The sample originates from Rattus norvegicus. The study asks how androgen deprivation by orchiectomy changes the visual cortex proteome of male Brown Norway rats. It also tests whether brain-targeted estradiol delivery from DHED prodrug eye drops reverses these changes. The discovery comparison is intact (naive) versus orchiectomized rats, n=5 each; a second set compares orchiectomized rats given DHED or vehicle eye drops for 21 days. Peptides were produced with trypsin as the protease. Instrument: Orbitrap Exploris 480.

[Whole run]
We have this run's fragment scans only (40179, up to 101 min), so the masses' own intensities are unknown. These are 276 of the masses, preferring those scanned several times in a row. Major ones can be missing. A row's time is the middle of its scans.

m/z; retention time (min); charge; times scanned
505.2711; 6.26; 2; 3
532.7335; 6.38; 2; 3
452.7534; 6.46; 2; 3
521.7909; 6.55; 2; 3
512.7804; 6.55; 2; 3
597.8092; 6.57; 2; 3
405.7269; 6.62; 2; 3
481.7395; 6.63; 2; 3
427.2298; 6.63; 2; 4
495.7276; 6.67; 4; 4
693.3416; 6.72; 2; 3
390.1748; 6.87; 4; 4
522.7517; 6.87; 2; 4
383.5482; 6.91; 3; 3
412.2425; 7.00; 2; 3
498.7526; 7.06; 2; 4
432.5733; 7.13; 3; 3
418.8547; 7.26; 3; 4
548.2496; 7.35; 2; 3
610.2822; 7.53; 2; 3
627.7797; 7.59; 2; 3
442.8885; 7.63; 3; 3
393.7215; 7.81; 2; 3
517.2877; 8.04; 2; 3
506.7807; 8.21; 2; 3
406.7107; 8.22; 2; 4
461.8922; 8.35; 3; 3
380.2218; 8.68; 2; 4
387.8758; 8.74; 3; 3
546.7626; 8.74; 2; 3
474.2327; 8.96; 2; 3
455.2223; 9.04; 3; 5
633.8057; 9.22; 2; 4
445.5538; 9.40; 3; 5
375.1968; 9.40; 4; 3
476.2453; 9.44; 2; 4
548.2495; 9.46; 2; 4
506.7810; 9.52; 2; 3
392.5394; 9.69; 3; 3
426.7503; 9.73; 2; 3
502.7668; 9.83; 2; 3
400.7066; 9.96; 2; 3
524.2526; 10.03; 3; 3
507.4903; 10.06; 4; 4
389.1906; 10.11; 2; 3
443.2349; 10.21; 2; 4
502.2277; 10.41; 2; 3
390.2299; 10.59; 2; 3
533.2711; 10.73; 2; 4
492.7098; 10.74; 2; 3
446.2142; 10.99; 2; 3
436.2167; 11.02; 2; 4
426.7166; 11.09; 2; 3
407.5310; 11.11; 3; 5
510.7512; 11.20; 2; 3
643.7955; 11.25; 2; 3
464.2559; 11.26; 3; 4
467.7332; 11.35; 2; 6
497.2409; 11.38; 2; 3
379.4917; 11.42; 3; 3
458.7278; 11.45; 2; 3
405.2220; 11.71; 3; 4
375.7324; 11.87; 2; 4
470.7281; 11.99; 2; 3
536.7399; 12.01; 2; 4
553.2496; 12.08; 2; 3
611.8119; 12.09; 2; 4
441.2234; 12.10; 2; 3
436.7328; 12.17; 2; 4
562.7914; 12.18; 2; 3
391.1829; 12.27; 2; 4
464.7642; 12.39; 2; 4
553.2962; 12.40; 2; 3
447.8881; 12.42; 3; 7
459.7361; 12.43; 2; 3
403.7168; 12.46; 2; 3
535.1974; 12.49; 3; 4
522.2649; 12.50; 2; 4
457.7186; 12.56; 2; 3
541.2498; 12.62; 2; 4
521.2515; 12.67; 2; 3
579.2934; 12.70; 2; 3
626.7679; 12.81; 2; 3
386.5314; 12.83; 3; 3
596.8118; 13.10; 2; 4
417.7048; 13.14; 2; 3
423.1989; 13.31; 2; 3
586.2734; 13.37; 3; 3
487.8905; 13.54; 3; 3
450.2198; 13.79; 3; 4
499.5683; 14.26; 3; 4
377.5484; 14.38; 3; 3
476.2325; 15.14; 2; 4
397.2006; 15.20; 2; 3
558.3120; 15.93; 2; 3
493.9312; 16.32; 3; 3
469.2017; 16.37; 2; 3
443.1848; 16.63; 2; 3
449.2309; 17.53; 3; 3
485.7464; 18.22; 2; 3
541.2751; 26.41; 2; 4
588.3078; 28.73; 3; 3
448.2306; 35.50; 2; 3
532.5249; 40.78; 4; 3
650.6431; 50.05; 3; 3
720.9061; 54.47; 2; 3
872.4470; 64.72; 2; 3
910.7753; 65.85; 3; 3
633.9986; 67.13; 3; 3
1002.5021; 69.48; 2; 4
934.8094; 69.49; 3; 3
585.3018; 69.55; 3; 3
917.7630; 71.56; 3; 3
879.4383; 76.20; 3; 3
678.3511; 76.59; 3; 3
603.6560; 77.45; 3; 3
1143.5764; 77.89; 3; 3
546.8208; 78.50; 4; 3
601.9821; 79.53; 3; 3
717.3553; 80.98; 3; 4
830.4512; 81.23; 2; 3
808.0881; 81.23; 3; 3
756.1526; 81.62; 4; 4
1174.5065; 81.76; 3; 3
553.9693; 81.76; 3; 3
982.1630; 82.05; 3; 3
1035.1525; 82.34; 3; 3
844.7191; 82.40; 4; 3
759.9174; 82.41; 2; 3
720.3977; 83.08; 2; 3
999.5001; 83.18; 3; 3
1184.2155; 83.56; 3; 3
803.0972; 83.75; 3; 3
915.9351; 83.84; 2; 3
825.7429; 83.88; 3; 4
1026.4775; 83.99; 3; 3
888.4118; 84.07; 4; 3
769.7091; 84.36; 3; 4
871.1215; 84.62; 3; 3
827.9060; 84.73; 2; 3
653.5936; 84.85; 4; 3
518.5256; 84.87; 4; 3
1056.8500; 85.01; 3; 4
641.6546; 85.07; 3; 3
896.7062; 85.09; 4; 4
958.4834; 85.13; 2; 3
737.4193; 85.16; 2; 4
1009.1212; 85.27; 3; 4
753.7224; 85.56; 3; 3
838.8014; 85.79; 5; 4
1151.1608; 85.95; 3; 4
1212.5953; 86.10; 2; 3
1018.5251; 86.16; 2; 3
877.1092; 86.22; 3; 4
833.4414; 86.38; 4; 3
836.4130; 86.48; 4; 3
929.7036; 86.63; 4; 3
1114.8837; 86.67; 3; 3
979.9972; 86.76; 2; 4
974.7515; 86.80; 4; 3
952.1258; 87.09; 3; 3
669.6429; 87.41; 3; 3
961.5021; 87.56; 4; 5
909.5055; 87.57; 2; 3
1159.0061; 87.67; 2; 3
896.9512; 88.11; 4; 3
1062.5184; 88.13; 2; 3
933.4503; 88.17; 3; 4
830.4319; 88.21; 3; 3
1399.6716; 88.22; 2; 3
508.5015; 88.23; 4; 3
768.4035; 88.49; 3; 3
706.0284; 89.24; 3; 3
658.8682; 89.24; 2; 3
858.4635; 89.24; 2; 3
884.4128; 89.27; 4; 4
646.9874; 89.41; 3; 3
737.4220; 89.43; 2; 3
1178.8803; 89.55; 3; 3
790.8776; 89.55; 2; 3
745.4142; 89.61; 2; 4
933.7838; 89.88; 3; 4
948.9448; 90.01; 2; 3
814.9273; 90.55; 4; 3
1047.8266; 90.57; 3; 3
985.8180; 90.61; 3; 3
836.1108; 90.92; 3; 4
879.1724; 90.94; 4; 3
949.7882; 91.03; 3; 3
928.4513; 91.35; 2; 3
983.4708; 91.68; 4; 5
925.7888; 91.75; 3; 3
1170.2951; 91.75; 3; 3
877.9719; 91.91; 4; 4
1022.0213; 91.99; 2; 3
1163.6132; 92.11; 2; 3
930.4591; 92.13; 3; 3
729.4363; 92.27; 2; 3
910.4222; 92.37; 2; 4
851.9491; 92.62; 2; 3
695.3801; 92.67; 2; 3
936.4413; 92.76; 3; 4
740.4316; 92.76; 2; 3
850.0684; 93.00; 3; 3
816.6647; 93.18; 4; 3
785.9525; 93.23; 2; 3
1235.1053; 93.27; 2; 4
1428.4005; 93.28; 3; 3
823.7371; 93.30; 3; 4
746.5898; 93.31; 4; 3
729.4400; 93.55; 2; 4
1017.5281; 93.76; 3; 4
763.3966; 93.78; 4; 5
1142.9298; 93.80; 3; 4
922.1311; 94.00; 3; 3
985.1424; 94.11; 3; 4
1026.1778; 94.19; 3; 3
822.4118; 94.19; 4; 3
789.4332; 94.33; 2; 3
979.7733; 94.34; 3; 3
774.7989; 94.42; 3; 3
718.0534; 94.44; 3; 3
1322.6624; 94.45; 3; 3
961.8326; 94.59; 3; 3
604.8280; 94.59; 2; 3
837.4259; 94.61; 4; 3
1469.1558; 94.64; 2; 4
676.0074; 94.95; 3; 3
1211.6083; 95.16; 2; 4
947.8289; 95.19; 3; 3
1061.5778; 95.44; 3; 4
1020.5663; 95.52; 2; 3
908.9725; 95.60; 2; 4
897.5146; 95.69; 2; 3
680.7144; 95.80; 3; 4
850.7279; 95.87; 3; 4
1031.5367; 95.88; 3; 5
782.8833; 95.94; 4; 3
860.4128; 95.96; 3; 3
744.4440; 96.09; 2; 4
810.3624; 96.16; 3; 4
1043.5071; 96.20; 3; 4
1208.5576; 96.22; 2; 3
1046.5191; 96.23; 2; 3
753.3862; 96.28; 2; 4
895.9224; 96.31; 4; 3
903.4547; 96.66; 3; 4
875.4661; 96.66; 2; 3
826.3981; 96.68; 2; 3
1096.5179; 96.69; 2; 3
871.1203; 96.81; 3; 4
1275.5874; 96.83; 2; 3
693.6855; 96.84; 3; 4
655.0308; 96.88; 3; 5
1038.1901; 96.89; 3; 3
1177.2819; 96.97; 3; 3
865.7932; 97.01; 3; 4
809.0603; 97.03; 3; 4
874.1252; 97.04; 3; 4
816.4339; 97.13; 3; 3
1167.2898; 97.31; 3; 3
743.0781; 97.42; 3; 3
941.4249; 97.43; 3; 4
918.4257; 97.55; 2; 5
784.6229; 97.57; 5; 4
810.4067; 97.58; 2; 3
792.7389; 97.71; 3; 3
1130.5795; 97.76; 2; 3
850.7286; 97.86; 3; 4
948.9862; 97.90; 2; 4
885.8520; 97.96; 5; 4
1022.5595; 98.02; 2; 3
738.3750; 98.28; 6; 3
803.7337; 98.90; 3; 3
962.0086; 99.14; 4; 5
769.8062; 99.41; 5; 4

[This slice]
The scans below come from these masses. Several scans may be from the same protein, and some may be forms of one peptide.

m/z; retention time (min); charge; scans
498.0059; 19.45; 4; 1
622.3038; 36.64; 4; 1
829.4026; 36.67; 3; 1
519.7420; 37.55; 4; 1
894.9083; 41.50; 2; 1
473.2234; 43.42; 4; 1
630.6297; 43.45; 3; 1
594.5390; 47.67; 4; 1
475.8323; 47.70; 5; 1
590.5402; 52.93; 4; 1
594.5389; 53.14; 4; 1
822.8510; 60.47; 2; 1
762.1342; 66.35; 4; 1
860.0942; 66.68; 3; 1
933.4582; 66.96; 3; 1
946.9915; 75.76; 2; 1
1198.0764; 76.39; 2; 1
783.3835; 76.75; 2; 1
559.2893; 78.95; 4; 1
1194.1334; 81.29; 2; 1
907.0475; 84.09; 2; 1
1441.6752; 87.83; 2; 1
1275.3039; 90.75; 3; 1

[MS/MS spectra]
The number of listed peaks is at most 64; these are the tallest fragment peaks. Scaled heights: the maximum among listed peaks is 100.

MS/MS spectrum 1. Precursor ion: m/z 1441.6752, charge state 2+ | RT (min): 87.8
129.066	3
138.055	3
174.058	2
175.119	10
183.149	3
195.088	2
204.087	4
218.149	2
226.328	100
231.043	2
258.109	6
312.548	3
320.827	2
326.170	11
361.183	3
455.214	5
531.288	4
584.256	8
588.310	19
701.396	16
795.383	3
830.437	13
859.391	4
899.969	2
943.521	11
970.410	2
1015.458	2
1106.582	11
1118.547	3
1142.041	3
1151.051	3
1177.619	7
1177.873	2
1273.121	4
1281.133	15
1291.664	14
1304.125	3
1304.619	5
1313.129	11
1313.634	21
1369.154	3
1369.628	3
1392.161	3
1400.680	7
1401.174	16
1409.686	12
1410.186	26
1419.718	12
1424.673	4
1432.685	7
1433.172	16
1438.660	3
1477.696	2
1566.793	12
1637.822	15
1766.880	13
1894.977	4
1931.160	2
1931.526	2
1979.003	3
First choice: EQPLDEEM(ox)KEAFQNAYLELGGLGER (99%)
Ions assigned:
175.119,y1
258.109,b2
326.170,int(PLD)
361.183,y3
455.214,int(PLDE)
531.288,y5
584.256,int(PLDEE)
588.310,y6
701.396,y7
830.437,y8
943.521,y9
1106.582,y10
1142.041,y20-17^2
1177.619,y11
1281.133,y23-64^2
1291.664,y12
1304.125,y23-18^2
1304.619,y23-17^2
1313.129,y23^2
1313.634,y23^2 M+1
1409.686,parent-64^2
1410.186,parent-64^2 M+1
1419.718,y13
1432.685,parent-18^2
1433.172,parent-17^2
1566.793,y14
1637.822,y15
1766.880,y16
1894.977,y17

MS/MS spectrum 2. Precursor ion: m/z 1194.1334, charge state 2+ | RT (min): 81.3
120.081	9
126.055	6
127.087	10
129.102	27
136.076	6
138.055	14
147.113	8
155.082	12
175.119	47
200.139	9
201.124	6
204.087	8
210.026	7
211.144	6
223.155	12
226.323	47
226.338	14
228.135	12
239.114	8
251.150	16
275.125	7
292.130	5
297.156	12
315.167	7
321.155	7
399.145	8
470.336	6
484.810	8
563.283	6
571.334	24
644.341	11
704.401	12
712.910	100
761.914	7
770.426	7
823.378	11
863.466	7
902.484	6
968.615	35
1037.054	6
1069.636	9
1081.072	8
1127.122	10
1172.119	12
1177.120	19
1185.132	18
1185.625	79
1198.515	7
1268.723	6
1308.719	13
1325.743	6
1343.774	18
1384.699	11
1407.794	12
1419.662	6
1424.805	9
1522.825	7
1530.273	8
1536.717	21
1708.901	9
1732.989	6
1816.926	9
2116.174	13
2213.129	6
First choice: NISFTVWDVGGQDKIRPLWR (99%)
Ions assigned:
120.081,Imm-F
175.119,y1
200.139,a2
201.124,int(IS)
211.144,int(PL)
228.135,b2
297.156,b3-18
315.167,b3
563.283,b5
571.334,y4
644.341,b6-18
704.401,y12-17^2
712.910,y12^2
761.914,y13-17^2
770.426,y13^2
863.466,y14^2
968.615,y7
1037.054,y17^2
1185.132,parent-18^2
1185.625,parent-17^2
1268.723,y10
1308.719,y11-17
1325.743,y11
1407.794,y12-17
1419.662,b13
1424.805,y12
1522.825,y13-17
1708.901,y14-17
1816.926,b16

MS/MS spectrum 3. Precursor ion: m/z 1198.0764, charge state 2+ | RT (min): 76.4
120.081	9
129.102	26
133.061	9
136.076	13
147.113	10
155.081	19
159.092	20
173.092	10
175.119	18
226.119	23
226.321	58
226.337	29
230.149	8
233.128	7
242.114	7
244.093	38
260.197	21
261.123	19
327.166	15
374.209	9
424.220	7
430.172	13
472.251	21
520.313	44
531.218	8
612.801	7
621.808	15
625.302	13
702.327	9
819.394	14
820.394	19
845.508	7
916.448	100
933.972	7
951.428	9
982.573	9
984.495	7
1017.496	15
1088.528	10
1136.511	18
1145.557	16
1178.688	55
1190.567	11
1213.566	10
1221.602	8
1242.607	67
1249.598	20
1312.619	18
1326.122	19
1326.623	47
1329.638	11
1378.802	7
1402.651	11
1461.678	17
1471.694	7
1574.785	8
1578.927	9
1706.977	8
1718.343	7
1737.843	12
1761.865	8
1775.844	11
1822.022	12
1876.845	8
First choice: DQWTKYEEDKFYLEPYLK (90%)
Ions assigned:
120.081,Imm-F
129.102,y1-18
136.076,Imm-Y
147.113,y1
159.092,Imm-W
244.093,b2
260.197,y2
430.172,b3
520.313,y4
531.218,b4
951.428,b7

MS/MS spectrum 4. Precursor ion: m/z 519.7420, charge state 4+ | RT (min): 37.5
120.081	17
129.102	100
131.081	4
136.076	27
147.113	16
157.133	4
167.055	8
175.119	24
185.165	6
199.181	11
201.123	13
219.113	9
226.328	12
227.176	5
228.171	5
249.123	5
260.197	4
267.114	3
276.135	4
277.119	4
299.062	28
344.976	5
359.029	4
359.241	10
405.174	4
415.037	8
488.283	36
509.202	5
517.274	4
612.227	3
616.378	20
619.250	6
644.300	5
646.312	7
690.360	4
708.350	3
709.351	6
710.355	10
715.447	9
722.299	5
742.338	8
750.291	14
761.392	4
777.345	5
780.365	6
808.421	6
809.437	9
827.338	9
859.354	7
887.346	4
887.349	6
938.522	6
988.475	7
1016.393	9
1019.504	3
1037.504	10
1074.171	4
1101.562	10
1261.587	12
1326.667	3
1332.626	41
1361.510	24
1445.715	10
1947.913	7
First choice: MRDDTMHETEDVKEAIR (99%)
Ions assigned:
175.119,y1
359.241,y3
488.283,y4
616.378,y5
619.250,b5
715.447,y6
722.299,a6
750.291,b6
859.354,b14^2
887.349,b7
1016.393,b8
1326.667,y11
1361.510,b11
Probable second peptide in the scan: LLAC(cam)IASRPGQC(cam)GR/3 at m/z 520.27, with b2 227.176, y9 988.475, y10 1101.562, y11 1261.587, y12 1332.626, y13 1445.715

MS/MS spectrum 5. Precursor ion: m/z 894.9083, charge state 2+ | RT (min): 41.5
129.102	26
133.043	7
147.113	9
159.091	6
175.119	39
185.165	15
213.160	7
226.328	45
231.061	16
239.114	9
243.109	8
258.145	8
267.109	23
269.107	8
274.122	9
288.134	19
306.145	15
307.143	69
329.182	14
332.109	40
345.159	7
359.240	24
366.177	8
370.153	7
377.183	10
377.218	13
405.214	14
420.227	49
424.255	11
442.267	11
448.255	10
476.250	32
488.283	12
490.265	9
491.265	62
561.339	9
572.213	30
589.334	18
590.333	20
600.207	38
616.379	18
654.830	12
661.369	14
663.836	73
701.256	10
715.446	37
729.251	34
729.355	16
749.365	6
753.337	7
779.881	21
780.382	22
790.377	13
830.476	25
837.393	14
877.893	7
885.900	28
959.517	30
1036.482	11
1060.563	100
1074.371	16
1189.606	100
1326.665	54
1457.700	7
Relative to scan 4, the neutral mass is about 287.14 Da lighter. Recurring here: scan 4's y1, y3, y4, y5, y6 and y11. Shifted by that mass: scan 4's b5 to 332.109 (b3 here), b7 to 600.207 (b5 here), b8 to 729.251 (b6 here), b11 to 1074.371 (b9 here).
First choice: DDTMHETEDVKEAIR (99%)
Ions assigned:
175.119,y1
231.061,b2
239.114,int(HE-28)
258.145,int(KE)
267.109,int(HE)
269.107,int(MH)
329.182,int(KEA)
332.109,b3
359.240,y3
370.153,int(TMH)
442.267,int(KEAI)
488.283,y4
572.213,a5
600.207,b5
616.379,y5
654.830,y11-18^2
663.836,y11^2
701.256,a6
715.446,y6
729.251,b6
729.355,y12^2
779.881,y13^2
780.382,y13^2 M+1
830.476,y7
837.393,y14^2
885.900,parent-18^2
959.517,y8
1060.563,y9
1074.371,b9
1189.606,y10
1326.665,y11
1457.700,y12

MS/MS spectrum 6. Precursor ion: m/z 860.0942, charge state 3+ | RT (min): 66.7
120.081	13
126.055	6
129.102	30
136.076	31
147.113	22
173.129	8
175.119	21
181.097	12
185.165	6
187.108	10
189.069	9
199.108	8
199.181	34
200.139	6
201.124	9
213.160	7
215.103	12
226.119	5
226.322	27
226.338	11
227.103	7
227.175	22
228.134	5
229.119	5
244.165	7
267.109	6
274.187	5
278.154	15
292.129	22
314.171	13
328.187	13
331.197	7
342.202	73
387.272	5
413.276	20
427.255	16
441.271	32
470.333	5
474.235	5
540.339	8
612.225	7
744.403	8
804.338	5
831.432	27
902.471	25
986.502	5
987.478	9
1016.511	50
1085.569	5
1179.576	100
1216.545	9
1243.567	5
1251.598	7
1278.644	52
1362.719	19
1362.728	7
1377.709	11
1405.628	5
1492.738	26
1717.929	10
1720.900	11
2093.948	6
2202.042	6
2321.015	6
First choice: YQLSIHETEDPNDNRYLLVMK (90%)
Ions assigned:
129.102,y1-18
136.076,Imm-Y
147.113,y1
278.154,y2
292.129,b2
474.235,b4-18
987.478,y16^2
1216.545,b10
1362.719,y11
2202.042,b18

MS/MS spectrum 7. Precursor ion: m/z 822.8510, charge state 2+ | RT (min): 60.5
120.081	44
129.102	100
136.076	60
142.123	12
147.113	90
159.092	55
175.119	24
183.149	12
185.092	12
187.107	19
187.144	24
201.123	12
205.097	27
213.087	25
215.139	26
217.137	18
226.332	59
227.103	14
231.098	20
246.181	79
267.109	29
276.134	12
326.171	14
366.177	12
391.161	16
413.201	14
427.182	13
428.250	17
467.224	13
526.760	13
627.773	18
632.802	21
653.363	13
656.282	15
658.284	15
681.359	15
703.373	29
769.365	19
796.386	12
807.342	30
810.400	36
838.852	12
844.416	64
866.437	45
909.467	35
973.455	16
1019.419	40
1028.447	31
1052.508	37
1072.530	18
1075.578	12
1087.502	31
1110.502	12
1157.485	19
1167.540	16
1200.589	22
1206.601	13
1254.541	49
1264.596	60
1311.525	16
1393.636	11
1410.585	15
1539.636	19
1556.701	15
First choice: FGADPEGSDLSFSC(cam)R (99%)
Ions assigned:
120.081,Imm-F
175.119,y1
205.097,b2
276.134,b3
391.161,b4
627.773,y11^2
656.282,y5
769.365,y6
1028.447,y9
1157.485,y10
1254.541,y11
Probable second peptide in the scan: LTESLHEVYEPDWYGREDVK/3 at m/z 822.39, with y1 147.113, b2 215.139, y2 246.181, b6 681.359, y6 703.373, b7 810.400, y7 866.437, b8 909.467, y8 1052.508, b9 1072.530, y9 1167.540, y10 1264.596, y11 1393.636, y12 1556.701

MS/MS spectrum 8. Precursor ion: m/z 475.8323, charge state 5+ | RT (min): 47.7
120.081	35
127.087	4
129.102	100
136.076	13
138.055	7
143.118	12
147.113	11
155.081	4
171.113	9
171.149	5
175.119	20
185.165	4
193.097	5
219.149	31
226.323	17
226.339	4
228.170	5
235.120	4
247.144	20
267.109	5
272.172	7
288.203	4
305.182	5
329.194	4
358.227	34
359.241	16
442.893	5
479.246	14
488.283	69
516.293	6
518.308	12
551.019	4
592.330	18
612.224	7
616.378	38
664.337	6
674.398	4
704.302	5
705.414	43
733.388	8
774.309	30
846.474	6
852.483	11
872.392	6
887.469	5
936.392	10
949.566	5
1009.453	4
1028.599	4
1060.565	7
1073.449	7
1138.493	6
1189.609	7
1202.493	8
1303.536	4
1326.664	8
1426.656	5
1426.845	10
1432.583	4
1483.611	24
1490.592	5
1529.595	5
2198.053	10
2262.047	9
Relative to scan 4, this peptide measures about 299.19 Da heavier. Recurring here: that scan's y1, y3, y4, y5 and y11.
First choice: LGLM(ox)RDDTMHETEDVKEAIR (55%); LGLMRDDTM(ox)HETEDVKEAIR (45%)
The doubt is over which residue is modified.
Ions assigned (first sequence):
143.118,a2
171.113,b2
175.119,y1
288.203,y2
358.227,y6^2
359.241,y3
442.893,y11^3
488.283,y4
616.378,y5
1060.565,y9
1189.609,y10
1326.664,y11
2198.053,y19-64
2262.047,y19

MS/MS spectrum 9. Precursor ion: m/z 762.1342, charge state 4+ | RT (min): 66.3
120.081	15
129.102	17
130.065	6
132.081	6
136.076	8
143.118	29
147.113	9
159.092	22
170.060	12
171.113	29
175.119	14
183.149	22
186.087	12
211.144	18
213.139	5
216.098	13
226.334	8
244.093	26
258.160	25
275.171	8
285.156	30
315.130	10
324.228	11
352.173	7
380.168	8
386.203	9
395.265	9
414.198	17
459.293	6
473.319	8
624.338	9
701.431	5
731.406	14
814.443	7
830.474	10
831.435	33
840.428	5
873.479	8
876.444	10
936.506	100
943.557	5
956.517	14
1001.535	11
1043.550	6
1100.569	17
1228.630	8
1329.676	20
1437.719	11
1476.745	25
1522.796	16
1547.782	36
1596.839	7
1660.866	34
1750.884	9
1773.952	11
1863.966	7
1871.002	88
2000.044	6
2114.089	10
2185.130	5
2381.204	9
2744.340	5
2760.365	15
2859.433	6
First choice: WVGGQHPC(cam)FIIAEIGQNHQGDLDVAKR (90%)
Ions assigned:
120.081,Imm-F
159.092,Imm-W
175.119,y1
258.160,a2
380.168,int(QNH)
473.319,y4
701.431,y6
840.428,y15^2
873.479,y8
1001.535,y9
1437.719,y13
1750.884,y16
1863.966,y17
2381.204,y21
2760.365,y25
2859.433,y26
Probable second peptide in the scan: VANEPILAFTQGSPERDALQK/3 at m/z 762.07, with y1 147.113, b2 171.113, y2 275.171, b3 285.156, b4 414.198, y4 459.293, b6 624.338, y8 956.517, y9 1043.550, y10 1100.569, y11 1228.630, y12 1329.676, y13 1476.745, y14 1547.782, y15 1660.866, y16 1773.952, y17 1871.002, y18 2000.044, y19 2114.089, y20 2185.130

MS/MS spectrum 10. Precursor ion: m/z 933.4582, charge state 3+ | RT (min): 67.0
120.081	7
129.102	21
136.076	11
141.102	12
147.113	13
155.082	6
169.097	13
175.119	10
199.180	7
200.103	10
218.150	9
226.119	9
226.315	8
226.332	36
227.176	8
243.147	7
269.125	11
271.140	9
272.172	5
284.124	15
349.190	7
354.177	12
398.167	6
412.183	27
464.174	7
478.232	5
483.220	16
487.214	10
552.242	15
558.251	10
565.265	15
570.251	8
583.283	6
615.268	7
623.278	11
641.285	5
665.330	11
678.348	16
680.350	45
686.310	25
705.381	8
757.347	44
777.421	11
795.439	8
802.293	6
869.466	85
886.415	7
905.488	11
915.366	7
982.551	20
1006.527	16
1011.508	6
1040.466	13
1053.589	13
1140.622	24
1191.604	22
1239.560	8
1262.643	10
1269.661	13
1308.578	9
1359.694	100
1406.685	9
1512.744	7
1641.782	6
First choice: AAGASEAQAPGEQASLPAGQTQVLSEMAK (99%)
Ions assigned:
129.102,y1-18
141.102,int(AP-28)
147.113,y1
155.082,int(PG)
169.097,int(AP)
200.103,b3
218.150,y2
226.119,int(APG)
243.147,a4
271.140,b4
284.124,int(PGE)
349.190,y3
354.177,int(QAPG)
412.183,int(PGEQ)
478.232,y4
483.220,int(PGEQA)
487.214,b6
558.251,b7
565.265,y5
570.251,int(PGEQAS)
583.283,int(PAGQTQ)
678.348,y6
680.350,y13^2
686.310,b8
757.347,b9
777.421,y7
1006.527,y9
1040.466,b12
1191.604,y11
1239.560,b14
1262.643,y12
1308.578,b15-18
1359.694,y13

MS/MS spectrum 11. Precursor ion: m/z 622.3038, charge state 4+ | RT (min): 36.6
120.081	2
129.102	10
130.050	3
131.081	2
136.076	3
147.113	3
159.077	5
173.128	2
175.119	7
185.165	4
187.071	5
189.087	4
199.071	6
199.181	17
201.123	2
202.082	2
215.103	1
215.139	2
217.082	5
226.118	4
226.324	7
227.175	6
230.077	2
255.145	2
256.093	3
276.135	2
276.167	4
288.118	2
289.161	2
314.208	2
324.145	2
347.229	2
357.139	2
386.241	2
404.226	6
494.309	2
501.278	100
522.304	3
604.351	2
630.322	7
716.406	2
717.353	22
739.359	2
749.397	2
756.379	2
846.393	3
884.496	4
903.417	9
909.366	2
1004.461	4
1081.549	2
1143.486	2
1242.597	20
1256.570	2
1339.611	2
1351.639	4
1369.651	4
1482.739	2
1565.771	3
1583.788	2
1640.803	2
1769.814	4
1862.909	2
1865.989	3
First choice: IISAHGC(cam)KVDNSSLTGESEPQTR (99%)
Ions assigned:
131.081,int(SA-28)
159.077,int(SA)
173.128,int(IS-28)
175.119,y1
187.071,int(GE)
189.087,int(ES-28)
199.071,int(ES-18)
199.181,a2
201.123,int(IS)
202.082,int(NS)
215.103,int(VD)
215.139,int(LT)
217.082,int(ES)
226.118,int(PQ)
227.175,b2
230.077,int(DN)
276.167,y2
288.118,int(TGE)
314.208,b3
404.226,y3
494.309,a5
501.278,y4
522.304,b5
630.322,y5
717.353,y6
739.359,b7
846.393,y7
903.417,y8
1004.461,y9
1081.549,b10
1351.639,b13-18
1369.651,b13
1482.739,b14
1565.771,b15-18
1583.788,b15
1640.803,b16

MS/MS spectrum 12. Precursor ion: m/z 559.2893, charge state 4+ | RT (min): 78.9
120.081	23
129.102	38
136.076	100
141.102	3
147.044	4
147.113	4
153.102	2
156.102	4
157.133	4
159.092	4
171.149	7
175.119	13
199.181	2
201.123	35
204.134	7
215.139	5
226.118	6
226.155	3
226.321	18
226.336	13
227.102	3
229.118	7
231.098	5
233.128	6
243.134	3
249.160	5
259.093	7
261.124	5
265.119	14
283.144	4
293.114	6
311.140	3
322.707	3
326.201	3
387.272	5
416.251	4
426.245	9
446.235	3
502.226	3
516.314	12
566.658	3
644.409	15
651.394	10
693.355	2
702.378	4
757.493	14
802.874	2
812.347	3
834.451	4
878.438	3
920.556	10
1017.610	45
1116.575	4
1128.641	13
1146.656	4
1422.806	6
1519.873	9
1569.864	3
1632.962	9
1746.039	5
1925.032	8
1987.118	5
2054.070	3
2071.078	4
First choice: YEEDKFYLEPYLKEVIR (99%)
Ions assigned:
120.081,Imm-F
136.076,Imm-Y
175.119,y1
215.139,int(LE-28)
227.102,int(EP)
231.098,int(EE-28)
233.128,int(PY-28)
243.134,int(LE)
259.093,int(EE)
261.124,int(PY)
265.119,a2
283.144,int(FY-28)
293.114,b2
311.140,int(FY)
322.707,y5^2
387.272,y3
516.314,y4
566.658,y13^3
644.409,y5
757.493,y6
812.347,b6
920.556,y7
1017.610,y8
1128.641,y9-18
1146.656,y9
1422.806,y11
1569.864,y12
2071.078,y16
Probable second peptide in the scan: DIEEIIDELRAGKVPKPGPR/4 at m/z 558.81, with b2 229.118, y4 426.245, y6 651.394, y14 1519.873, y15 1632.962, y16 1746.039

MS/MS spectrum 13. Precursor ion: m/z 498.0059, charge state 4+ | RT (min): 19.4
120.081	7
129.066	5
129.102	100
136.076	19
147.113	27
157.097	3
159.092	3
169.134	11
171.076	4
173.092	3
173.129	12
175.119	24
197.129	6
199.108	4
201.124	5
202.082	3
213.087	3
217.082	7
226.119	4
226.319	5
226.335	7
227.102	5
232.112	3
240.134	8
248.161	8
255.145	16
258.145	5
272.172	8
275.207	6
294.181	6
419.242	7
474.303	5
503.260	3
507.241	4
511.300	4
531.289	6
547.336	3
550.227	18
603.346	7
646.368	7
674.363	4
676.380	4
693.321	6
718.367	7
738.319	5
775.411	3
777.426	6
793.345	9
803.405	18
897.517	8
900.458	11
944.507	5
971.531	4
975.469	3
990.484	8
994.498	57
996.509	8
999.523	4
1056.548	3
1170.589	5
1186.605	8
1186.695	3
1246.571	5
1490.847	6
First choice: RKPEYEPVGNTDEAQKK (99%)
Ions assigned:
129.102,y1-18
136.076,Imm-Y
147.113,y1
275.207,y2
474.303,y4
511.300,b4
603.346,y5
646.368,a5
674.363,b5
718.367,y6
775.411,a6
803.405,b6
900.458,b7
971.531,a8
990.484,y9
999.523,b8
1056.548,b9
1170.589,b10
1186.605,y11

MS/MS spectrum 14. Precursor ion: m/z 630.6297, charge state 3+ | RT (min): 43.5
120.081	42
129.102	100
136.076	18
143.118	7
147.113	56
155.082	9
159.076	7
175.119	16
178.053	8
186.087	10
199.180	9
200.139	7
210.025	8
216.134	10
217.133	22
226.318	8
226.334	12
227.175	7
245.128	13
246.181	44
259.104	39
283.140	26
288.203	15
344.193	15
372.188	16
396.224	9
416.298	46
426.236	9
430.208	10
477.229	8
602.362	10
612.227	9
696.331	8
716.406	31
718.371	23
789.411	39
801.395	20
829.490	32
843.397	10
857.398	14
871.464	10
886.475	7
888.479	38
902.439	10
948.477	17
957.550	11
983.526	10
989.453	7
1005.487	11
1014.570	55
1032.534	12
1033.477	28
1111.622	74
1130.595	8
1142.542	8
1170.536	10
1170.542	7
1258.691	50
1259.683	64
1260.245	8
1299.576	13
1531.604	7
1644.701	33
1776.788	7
First choice: LGLMRDDTMHETEDVK (99%)
Ions assigned:
129.102,y1-18
143.118,a2
147.113,y1
246.181,y2
801.395,b7
857.398,y7
902.439,b8
1005.487,a9
1033.477,b9
1142.542,a10
1170.542,b10
1299.576,b11
1644.701,b14
1776.788,y15
Probable second peptide in the scan: FPGQLNADLRK/2 at m/z 629.85, with b2 245.128, y3 416.298, b4 430.208, y5 602.362, y6 716.406, y7 829.490, b8 843.397, y8 957.550, y9 1014.570, y10 1111.622

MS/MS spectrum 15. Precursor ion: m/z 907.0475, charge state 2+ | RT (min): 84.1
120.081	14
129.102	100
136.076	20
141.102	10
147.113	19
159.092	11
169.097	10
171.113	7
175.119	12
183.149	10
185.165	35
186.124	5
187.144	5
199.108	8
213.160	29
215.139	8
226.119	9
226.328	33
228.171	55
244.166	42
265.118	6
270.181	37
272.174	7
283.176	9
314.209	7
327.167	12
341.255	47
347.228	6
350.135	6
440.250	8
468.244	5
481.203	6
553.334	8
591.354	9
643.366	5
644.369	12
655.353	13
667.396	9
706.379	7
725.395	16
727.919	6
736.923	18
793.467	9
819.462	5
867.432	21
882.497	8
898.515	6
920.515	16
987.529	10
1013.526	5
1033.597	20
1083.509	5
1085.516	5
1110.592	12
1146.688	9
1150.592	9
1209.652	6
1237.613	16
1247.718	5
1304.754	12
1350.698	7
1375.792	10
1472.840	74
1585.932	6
First choice: VKIPAGTILTLDMLTVK (99%)
Ions assigned:
129.102,y1-18
147.113,y1
226.119,int(PAG)
228.171,b2
314.209,int(LTV)
327.167,int(PAGT)
341.255,b3
347.228,y3
440.250,int(PAGTI)
553.334,int(PAGTIL)
591.354,y5
644.369,y12-17^2
706.379,y6
727.919,y14-18^2
736.923,y14^2
793.467,y15^2
819.462,y7
920.515,y8
1033.597,y9
1146.688,y10
1247.718,y11
1304.754,y12
1375.792,y13
1472.840,y14
1585.932,y15

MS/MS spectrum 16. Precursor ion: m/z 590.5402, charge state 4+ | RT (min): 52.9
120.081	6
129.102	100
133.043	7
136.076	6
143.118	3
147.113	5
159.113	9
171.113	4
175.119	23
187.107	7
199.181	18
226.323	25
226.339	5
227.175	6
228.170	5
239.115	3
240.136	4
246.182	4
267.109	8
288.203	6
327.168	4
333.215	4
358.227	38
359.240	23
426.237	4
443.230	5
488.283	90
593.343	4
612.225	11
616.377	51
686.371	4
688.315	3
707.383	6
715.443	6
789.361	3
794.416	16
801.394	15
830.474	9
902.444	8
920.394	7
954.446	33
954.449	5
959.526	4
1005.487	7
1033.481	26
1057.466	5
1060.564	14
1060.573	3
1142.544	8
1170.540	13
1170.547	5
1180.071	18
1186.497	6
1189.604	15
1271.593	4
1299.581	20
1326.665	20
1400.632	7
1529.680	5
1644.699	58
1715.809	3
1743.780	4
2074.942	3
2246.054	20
Relative to scan 4, this peptide measures about 283.19 Da heavier. Shared peaks include that scan's y1, y3, y4, y5, y6 and y11. Moved by the same mass: that scan's b5 to 902.444 (b8 here), b6 to 1033.481 (b9 here), b7 to 1170.540 (b10 here), b8 to 1299.581 (b11 here), b11 to 1644.699 (b14 here).
First choice: LGLMRDDTMHETEDVKEAIR (99%)
Ions assigned:
143.118,a2
171.113,b2
175.119,y1
228.170,int(VK)
239.115,int(HE-28)
267.109,int(HE)
288.203,y2
358.227,y6^2
359.240,y3
488.283,y4
616.377,y5
686.371,b6
715.443,y6
801.394,b7
830.474,y7
902.444,b8
1005.487,a9
1033.481,b9
1060.564,y9
1142.544,a10
1170.540,b10
1180.071,parent^2
1189.604,y10
1271.593,a11
1299.581,b11
1326.665,y11
1400.632,b12
1529.680,b13
1644.699,b14
1743.780,b15
2246.054,y19

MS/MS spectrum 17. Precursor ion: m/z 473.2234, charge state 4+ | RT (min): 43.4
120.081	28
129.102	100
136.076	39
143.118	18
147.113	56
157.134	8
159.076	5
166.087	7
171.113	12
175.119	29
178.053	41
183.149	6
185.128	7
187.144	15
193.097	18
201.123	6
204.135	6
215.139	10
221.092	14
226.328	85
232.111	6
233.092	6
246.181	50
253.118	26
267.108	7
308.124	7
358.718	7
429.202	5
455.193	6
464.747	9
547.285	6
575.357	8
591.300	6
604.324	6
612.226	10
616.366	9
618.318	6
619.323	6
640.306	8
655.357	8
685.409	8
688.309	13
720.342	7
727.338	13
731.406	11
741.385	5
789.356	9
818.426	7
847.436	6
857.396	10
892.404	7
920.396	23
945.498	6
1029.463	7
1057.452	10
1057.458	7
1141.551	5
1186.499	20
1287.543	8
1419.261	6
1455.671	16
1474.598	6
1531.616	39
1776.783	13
The same neutral mass as scan 14, in a different charge state and at about the same time. Recurring here: scan 14's y1, y2, y7 and y15.
First choice: LGLMRDDTMHETEDVK (90%)
Ions assigned:
129.102,y1-18
143.118,a2
147.113,y1
171.113,b2
246.181,y2
429.202,y7^2
591.300,y5
720.342,y6
857.396,y7
1186.499,y10-18
1776.783,y15

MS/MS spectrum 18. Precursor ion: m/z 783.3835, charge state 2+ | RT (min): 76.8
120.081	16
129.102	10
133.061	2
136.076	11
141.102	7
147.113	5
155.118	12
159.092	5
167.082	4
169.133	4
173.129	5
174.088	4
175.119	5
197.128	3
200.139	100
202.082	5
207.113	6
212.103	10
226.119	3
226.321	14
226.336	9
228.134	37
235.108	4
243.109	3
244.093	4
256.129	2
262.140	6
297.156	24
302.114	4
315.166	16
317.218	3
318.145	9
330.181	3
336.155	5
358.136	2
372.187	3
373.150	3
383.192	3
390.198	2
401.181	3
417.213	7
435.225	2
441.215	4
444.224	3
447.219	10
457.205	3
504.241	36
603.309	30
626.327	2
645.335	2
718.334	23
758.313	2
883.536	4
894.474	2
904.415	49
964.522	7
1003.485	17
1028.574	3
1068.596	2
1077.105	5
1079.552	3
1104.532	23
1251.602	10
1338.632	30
Relative to scan 2, this peptide measures about 821.50 Da lighter. The peaks in common include scan 2's b2 and b3. Moved by the same mass: scan 2's y7 to 147.113 (y1 here), y10 to 447.219 (y4 here), y11 to 504.241 (y5 here), y12 to 603.309 (y6 here).
First choice: NISFTVWDVGGQDK (99%)
Ions assigned:
120.081,Imm-F
129.102,y1-18
147.113,y1
159.092,Imm-W
200.139,a2
207.113,int(SF-28)
228.134,b2
235.108,int(SF)
243.109,int(GGQ)
244.093,int(QD)
262.140,y2
297.156,b3-18
302.114,int(WD)
315.166,b3
318.145,int(SFT-18)
336.155,int(SFT)
358.136,int(GGQD)
372.187,y3-18
390.198,y3
401.181,int(VWD)
435.225,int(SFTV)
444.224,b4-18
447.219,y4
504.241,y5
603.309,y6
718.334,y7
904.415,y8
1003.485,y9
1104.532,y10
1251.602,y11
1338.632,y12

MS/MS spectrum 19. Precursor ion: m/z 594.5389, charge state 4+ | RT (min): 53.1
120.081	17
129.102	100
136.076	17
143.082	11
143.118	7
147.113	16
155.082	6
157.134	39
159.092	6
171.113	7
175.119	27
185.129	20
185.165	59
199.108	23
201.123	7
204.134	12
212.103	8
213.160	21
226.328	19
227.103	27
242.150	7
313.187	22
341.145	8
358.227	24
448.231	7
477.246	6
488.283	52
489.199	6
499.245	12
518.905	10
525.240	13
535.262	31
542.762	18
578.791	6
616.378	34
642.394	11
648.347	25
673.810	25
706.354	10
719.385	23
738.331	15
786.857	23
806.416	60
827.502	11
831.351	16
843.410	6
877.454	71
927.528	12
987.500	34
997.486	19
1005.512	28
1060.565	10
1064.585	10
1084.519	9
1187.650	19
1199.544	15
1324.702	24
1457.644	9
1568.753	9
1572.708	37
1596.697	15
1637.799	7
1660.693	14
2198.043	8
Against scan 16, this peptide measures about 15.99 Da heavier. Shared peaks include that scan's b2, y1, y4, y5, y6^2 and y9. Shifted by that mass: scan 16's b14 to 1660.693.
First choice: LGLMRDDTM(ox)HETEDVKEAIR (60%); LGLM(ox)RDDTMHETEDVKEAIR (25%)
The doubt is over which residue is modified.
Ions assigned (first sequence):
143.118,a2
171.113,b2
175.119,y1
358.227,y6^2
488.283,y4
525.240,b9^2
616.378,y5
1060.565,y9
1596.697,b14-64
1660.693,b14
2198.043,y19-64
Probable second peptide in the scan: AASAGVPYHGEVPVSLAR/3 at m/z 594.32, with b2 143.082, y6 642.394, y9 927.528, y10 1064.585, y12 1324.702

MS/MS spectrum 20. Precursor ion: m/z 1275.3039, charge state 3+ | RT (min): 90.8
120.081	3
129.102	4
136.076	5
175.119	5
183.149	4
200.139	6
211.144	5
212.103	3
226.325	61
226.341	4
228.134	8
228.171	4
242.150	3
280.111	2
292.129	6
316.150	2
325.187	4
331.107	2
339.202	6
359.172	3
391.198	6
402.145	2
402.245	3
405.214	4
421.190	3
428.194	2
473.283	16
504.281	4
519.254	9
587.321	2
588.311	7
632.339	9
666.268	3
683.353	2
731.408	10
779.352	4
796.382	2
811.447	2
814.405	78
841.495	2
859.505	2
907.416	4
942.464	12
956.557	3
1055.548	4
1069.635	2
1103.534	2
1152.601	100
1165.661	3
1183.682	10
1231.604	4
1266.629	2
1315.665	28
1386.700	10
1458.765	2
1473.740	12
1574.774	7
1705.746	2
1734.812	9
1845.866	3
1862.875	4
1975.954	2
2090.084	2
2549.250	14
First choice: QVYQIVKPLNPNFC(cam)FLQC(cam)TSAYPLQPEDANLR (98%)
Ions assigned:
120.081,Imm-F
136.076,Imm-Y
175.119,y1
183.149,int(PL-28)
200.139,a2
211.144,int(PL)
212.103,int(NP)
228.134,b2
228.171,int(VK)
242.150,int(QI)
292.129,int(YQ)
325.187,int(PLN)
339.202,int(PLQ)
359.172,int(PNF)
391.198,b3
402.245,y3
405.214,int(YQI)
421.190,int(C(cam)FL)
473.283,y4
504.281,int(VYQI)
519.254,b4
588.311,y5
632.339,b5
666.268,int(PNFC(cam)F)
683.353,int(PLNPNF)
731.408,b6
779.352,int(PNFC(cam)FL)
814.405,y7
841.495,b7-18
859.505,b7
942.464,y8
956.557,b8
1055.548,y9
1069.635,b9
1152.601,y10
1183.682,b10
1315.665,y11
1386.700,y12
1473.740,y13
1574.774,y14
1734.812,y15
1862.875,y16
1975.954,y17
2090.084,b17

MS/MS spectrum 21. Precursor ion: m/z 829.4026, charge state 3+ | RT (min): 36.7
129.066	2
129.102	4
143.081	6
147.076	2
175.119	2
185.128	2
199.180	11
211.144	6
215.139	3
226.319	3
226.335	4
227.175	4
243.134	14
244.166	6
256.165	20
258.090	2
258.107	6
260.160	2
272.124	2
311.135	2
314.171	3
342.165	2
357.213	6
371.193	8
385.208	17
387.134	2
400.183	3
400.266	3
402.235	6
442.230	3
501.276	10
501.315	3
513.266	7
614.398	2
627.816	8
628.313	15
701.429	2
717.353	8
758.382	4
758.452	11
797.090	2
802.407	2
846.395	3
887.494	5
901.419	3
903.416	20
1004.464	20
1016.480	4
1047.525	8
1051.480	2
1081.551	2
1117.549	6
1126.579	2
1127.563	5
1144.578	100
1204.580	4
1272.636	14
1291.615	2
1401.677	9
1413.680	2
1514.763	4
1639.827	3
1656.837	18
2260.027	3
The same neutral mass as scan 11, in a different charge state and at about the same time. The peaks in common include scan 11's b2, b10, y1, y4, y6, y7, y8 and y9.
First choice: IISAHGC(cam)KVDNSSLTGESEPQTR (99%)
Ions assigned:
175.119,y1
199.180,a2
227.175,b2
501.276,y4
717.353,y6
846.395,y7
903.416,y8
1004.464,y9
1051.480,y19^2
1081.551,b10
1117.549,y10
1204.580,y11
1291.615,y12
2260.027,y21
Probable second peptide in the scan: AALEQPC(cam)EGSLTRPK/2 at m/z 828.92, with b2 143.081, y2 244.166, b3 256.165, b4 385.208, y3 400.266, y4 501.315, b5 513.266, y5 614.398, y6 701.429, y7 758.452, y8 887.494, y9 1047.525, y10 1144.578, y11 1272.636, y12 1401.677, b13 1413.680, y13 1514.763

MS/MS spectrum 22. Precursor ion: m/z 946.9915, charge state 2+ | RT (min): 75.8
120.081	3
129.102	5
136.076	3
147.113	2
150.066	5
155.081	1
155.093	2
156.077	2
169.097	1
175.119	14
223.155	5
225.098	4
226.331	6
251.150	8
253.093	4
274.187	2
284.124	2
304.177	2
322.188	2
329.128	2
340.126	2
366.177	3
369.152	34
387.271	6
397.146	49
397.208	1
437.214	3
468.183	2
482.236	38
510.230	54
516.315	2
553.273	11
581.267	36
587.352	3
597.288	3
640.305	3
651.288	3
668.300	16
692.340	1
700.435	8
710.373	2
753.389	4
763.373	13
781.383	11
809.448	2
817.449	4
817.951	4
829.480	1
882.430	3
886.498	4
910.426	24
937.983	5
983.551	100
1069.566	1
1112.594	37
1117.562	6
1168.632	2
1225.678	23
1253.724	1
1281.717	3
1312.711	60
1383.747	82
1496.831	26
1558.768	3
First choice: GSDHLASLEPGELAELVR (99%)
Ions assigned:
155.081,int(PG)
175.119,y1
223.155,int(HL-28)
225.098,int(DH-28)
251.150,int(HL)
253.093,int(DH)
274.187,y2
284.124,int(EPG)
322.188,int(HLA)
340.126,int(SDH)
366.177,int(DHL)
369.152,a4
387.271,y3
397.146,b4
397.208,int(LEPG)
437.214,int(DHLA)
482.236,a5
510.230,b5
516.315,y4
553.273,a6
581.267,b6
587.352,y5
597.288,int(PGELAE)
640.305,a7
668.300,b7
700.435,y6
753.389,a8
763.373,b8-18
781.383,b8
817.449,y15^2
817.951,y15^2 M+1
829.480,y7
882.430,a9
886.498,y8
910.426,b9
937.983,parent-18^2
983.551,y9
1112.594,y10
1225.678,y11
1312.711,y12
1383.747,y13
1496.831,y14
Probable second peptide in the scan: LSRPATITDNVIPAC(cam)LPSPNYVVADR/3 at m/z 947.16, with b10 1069.566, y10 1117.562, b11 1168.632, b12 1281.717, y14 1558.768

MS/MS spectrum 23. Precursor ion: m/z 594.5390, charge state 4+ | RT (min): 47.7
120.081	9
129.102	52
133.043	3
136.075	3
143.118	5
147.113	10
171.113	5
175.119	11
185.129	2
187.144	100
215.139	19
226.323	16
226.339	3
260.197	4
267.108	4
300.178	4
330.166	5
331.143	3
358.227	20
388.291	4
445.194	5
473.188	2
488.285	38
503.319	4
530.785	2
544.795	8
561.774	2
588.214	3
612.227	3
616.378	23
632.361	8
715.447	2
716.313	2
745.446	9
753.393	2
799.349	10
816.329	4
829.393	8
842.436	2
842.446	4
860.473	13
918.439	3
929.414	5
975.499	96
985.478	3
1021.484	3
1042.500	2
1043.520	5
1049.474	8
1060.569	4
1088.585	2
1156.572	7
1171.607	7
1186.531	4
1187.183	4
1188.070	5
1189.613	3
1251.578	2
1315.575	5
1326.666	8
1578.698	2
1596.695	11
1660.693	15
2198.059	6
Compared with scan 16, the neutral mass is about 16.00 Da heavier. Recurring here: scan 16's y1, y4, y5, y6, y6^2, y9, y10 and y11. Moved by the same mass: that scan's b8 to 918.439, b9 to 1049.474, b10 to 1186.531, b11 to 1315.575, b14 to 1660.693.
First choice: LGLM(ox)RDDTMHETEDVKEAIR (80%); LGLMRDDTM(ox)HETEDVKEAIR (5%)
The doubt is over which residue is modified.
Ions assigned (first sequence):
143.118,a2
171.113,b2
175.119,y1
300.178,y5-17^2
358.227,y6^2
488.285,y4
530.785,y9^2
616.378,y5
715.447,y6
753.393,b7-64
918.439,b8
985.478,b9-64
1021.484,a9
1049.474,b9
1060.569,y9
1171.607,y10-18
1186.531,b10
1188.070,parent^2
1189.613,y10
1251.578,b11-64
1315.575,b11
1326.666,y11
1596.695,b14-64
1660.693,b14
2198.059,y19-64
Probable second peptide in the scan: TIDDLEDKLK/2 at m/z 595.32, with y1 147.113, b2 215.139, y2 260.197, b3 330.166, y3 388.291, b4 445.194, y4 503.319, y5 632.361, y6 745.446, y7 860.473, y8 975.499, b9 1043.520, y9 1088.585

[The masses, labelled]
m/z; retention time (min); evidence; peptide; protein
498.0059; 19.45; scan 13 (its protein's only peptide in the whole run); RKPEYEPVGNTDEAQKK; Arfgap3 (rests on one peptide)
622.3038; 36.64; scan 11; IISAHGC(cam)KVDNSSLTGESEPQTR; Atp1a3
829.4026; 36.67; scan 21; IISAHGC(cam)KVDNSSLTGESEPQTR; Atp1a3
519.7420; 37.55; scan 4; MRDDTMHETEDVKEAIR; Uqcrb
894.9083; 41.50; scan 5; DDTMHETEDVKEAIR; Uqcrb
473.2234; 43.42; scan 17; LGLMRDDTMHETEDVK; Uqcrb
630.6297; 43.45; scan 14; LGLMRDDTMHETEDVK; Uqcrb
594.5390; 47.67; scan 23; LGLM(ox)RDDTMHETEDVKEAIR (site uncertain); Uqcrb
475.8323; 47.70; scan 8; LGLM(ox)RDDTMHETEDVKEAIR (site uncertain); Uqcrb
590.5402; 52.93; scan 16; LGLMRDDTMHETEDVKEAIR; Uqcrb
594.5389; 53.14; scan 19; LGLMRDDTM(ox)HETEDVKEAIR (site uncertain); Uqcrb
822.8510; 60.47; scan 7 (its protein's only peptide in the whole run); FGADPEGSDLSFSC(cam)R; Camk2n2 (rests on one peptide)
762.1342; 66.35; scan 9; WVGGQHPC(cam)FIIAEIGQNHQGDLDVAKR; Nans
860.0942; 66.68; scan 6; YQLSIHETEDPNDNRYLLVMK; Atp1a3
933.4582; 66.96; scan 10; AAGASEAQAPGEQASLPAGQTQVLSEMAK; Tmed8
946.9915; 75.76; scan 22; GSDHLASLEPGELAELVR; Nans
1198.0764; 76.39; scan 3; DQWTKYEEDKFYLEPYLK; Uqcrb
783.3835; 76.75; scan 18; NISFTVWDVGGQDK; Arf1 (or a close relative)
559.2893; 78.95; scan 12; YEEDKFYLEPYLKEVIR; Uqcrb
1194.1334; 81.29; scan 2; NISFTVWDVGGQDKIRPLWR; Arf1 (or a close relative)
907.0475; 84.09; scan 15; VKIPAGTILTLDMLTVK; Nans
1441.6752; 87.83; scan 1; EQPLDEEM(ox)KEAFQNAYLELGGLGER; Atp1a3
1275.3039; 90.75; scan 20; QVYQIVKPLNPNFC(cam)FLQC(cam)TSAYPLQPEDANLR; Nans

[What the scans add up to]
- Scans 1, 6, 11 and 21: 3 peptides of Sodium/potassium-transporting ATPase subunit alpha-3 (Atp1a3, P06687). These scans cover residues 195-217, 478-498 and 517-541 of its 1013 residues.
- Scans 2 and 18: 2 peptides of ADP-ribosylation factor 1 (Arf1, P84079). These scans cover residues 60-79 of its 181 residues. Each could also come from a close relative.
- Scans 3, 4, 5, 8, 12, 14, 16, 17, 19 and 23: 6 peptides of Cytochrome b-c1 complex subunit 7 (Uqcrb, K3W4V0). These scans cover residues 30-49 and 79-100 of its 111 residues.
- Scans 9, 15, 20 and 22: 4 peptides of N-acetylneuraminate-9-phosphate synthase (Nans, A0A8I6GKW3). These scans cover residues 12-38, 167-198, 247-264 and 299-315 of its 363 residues.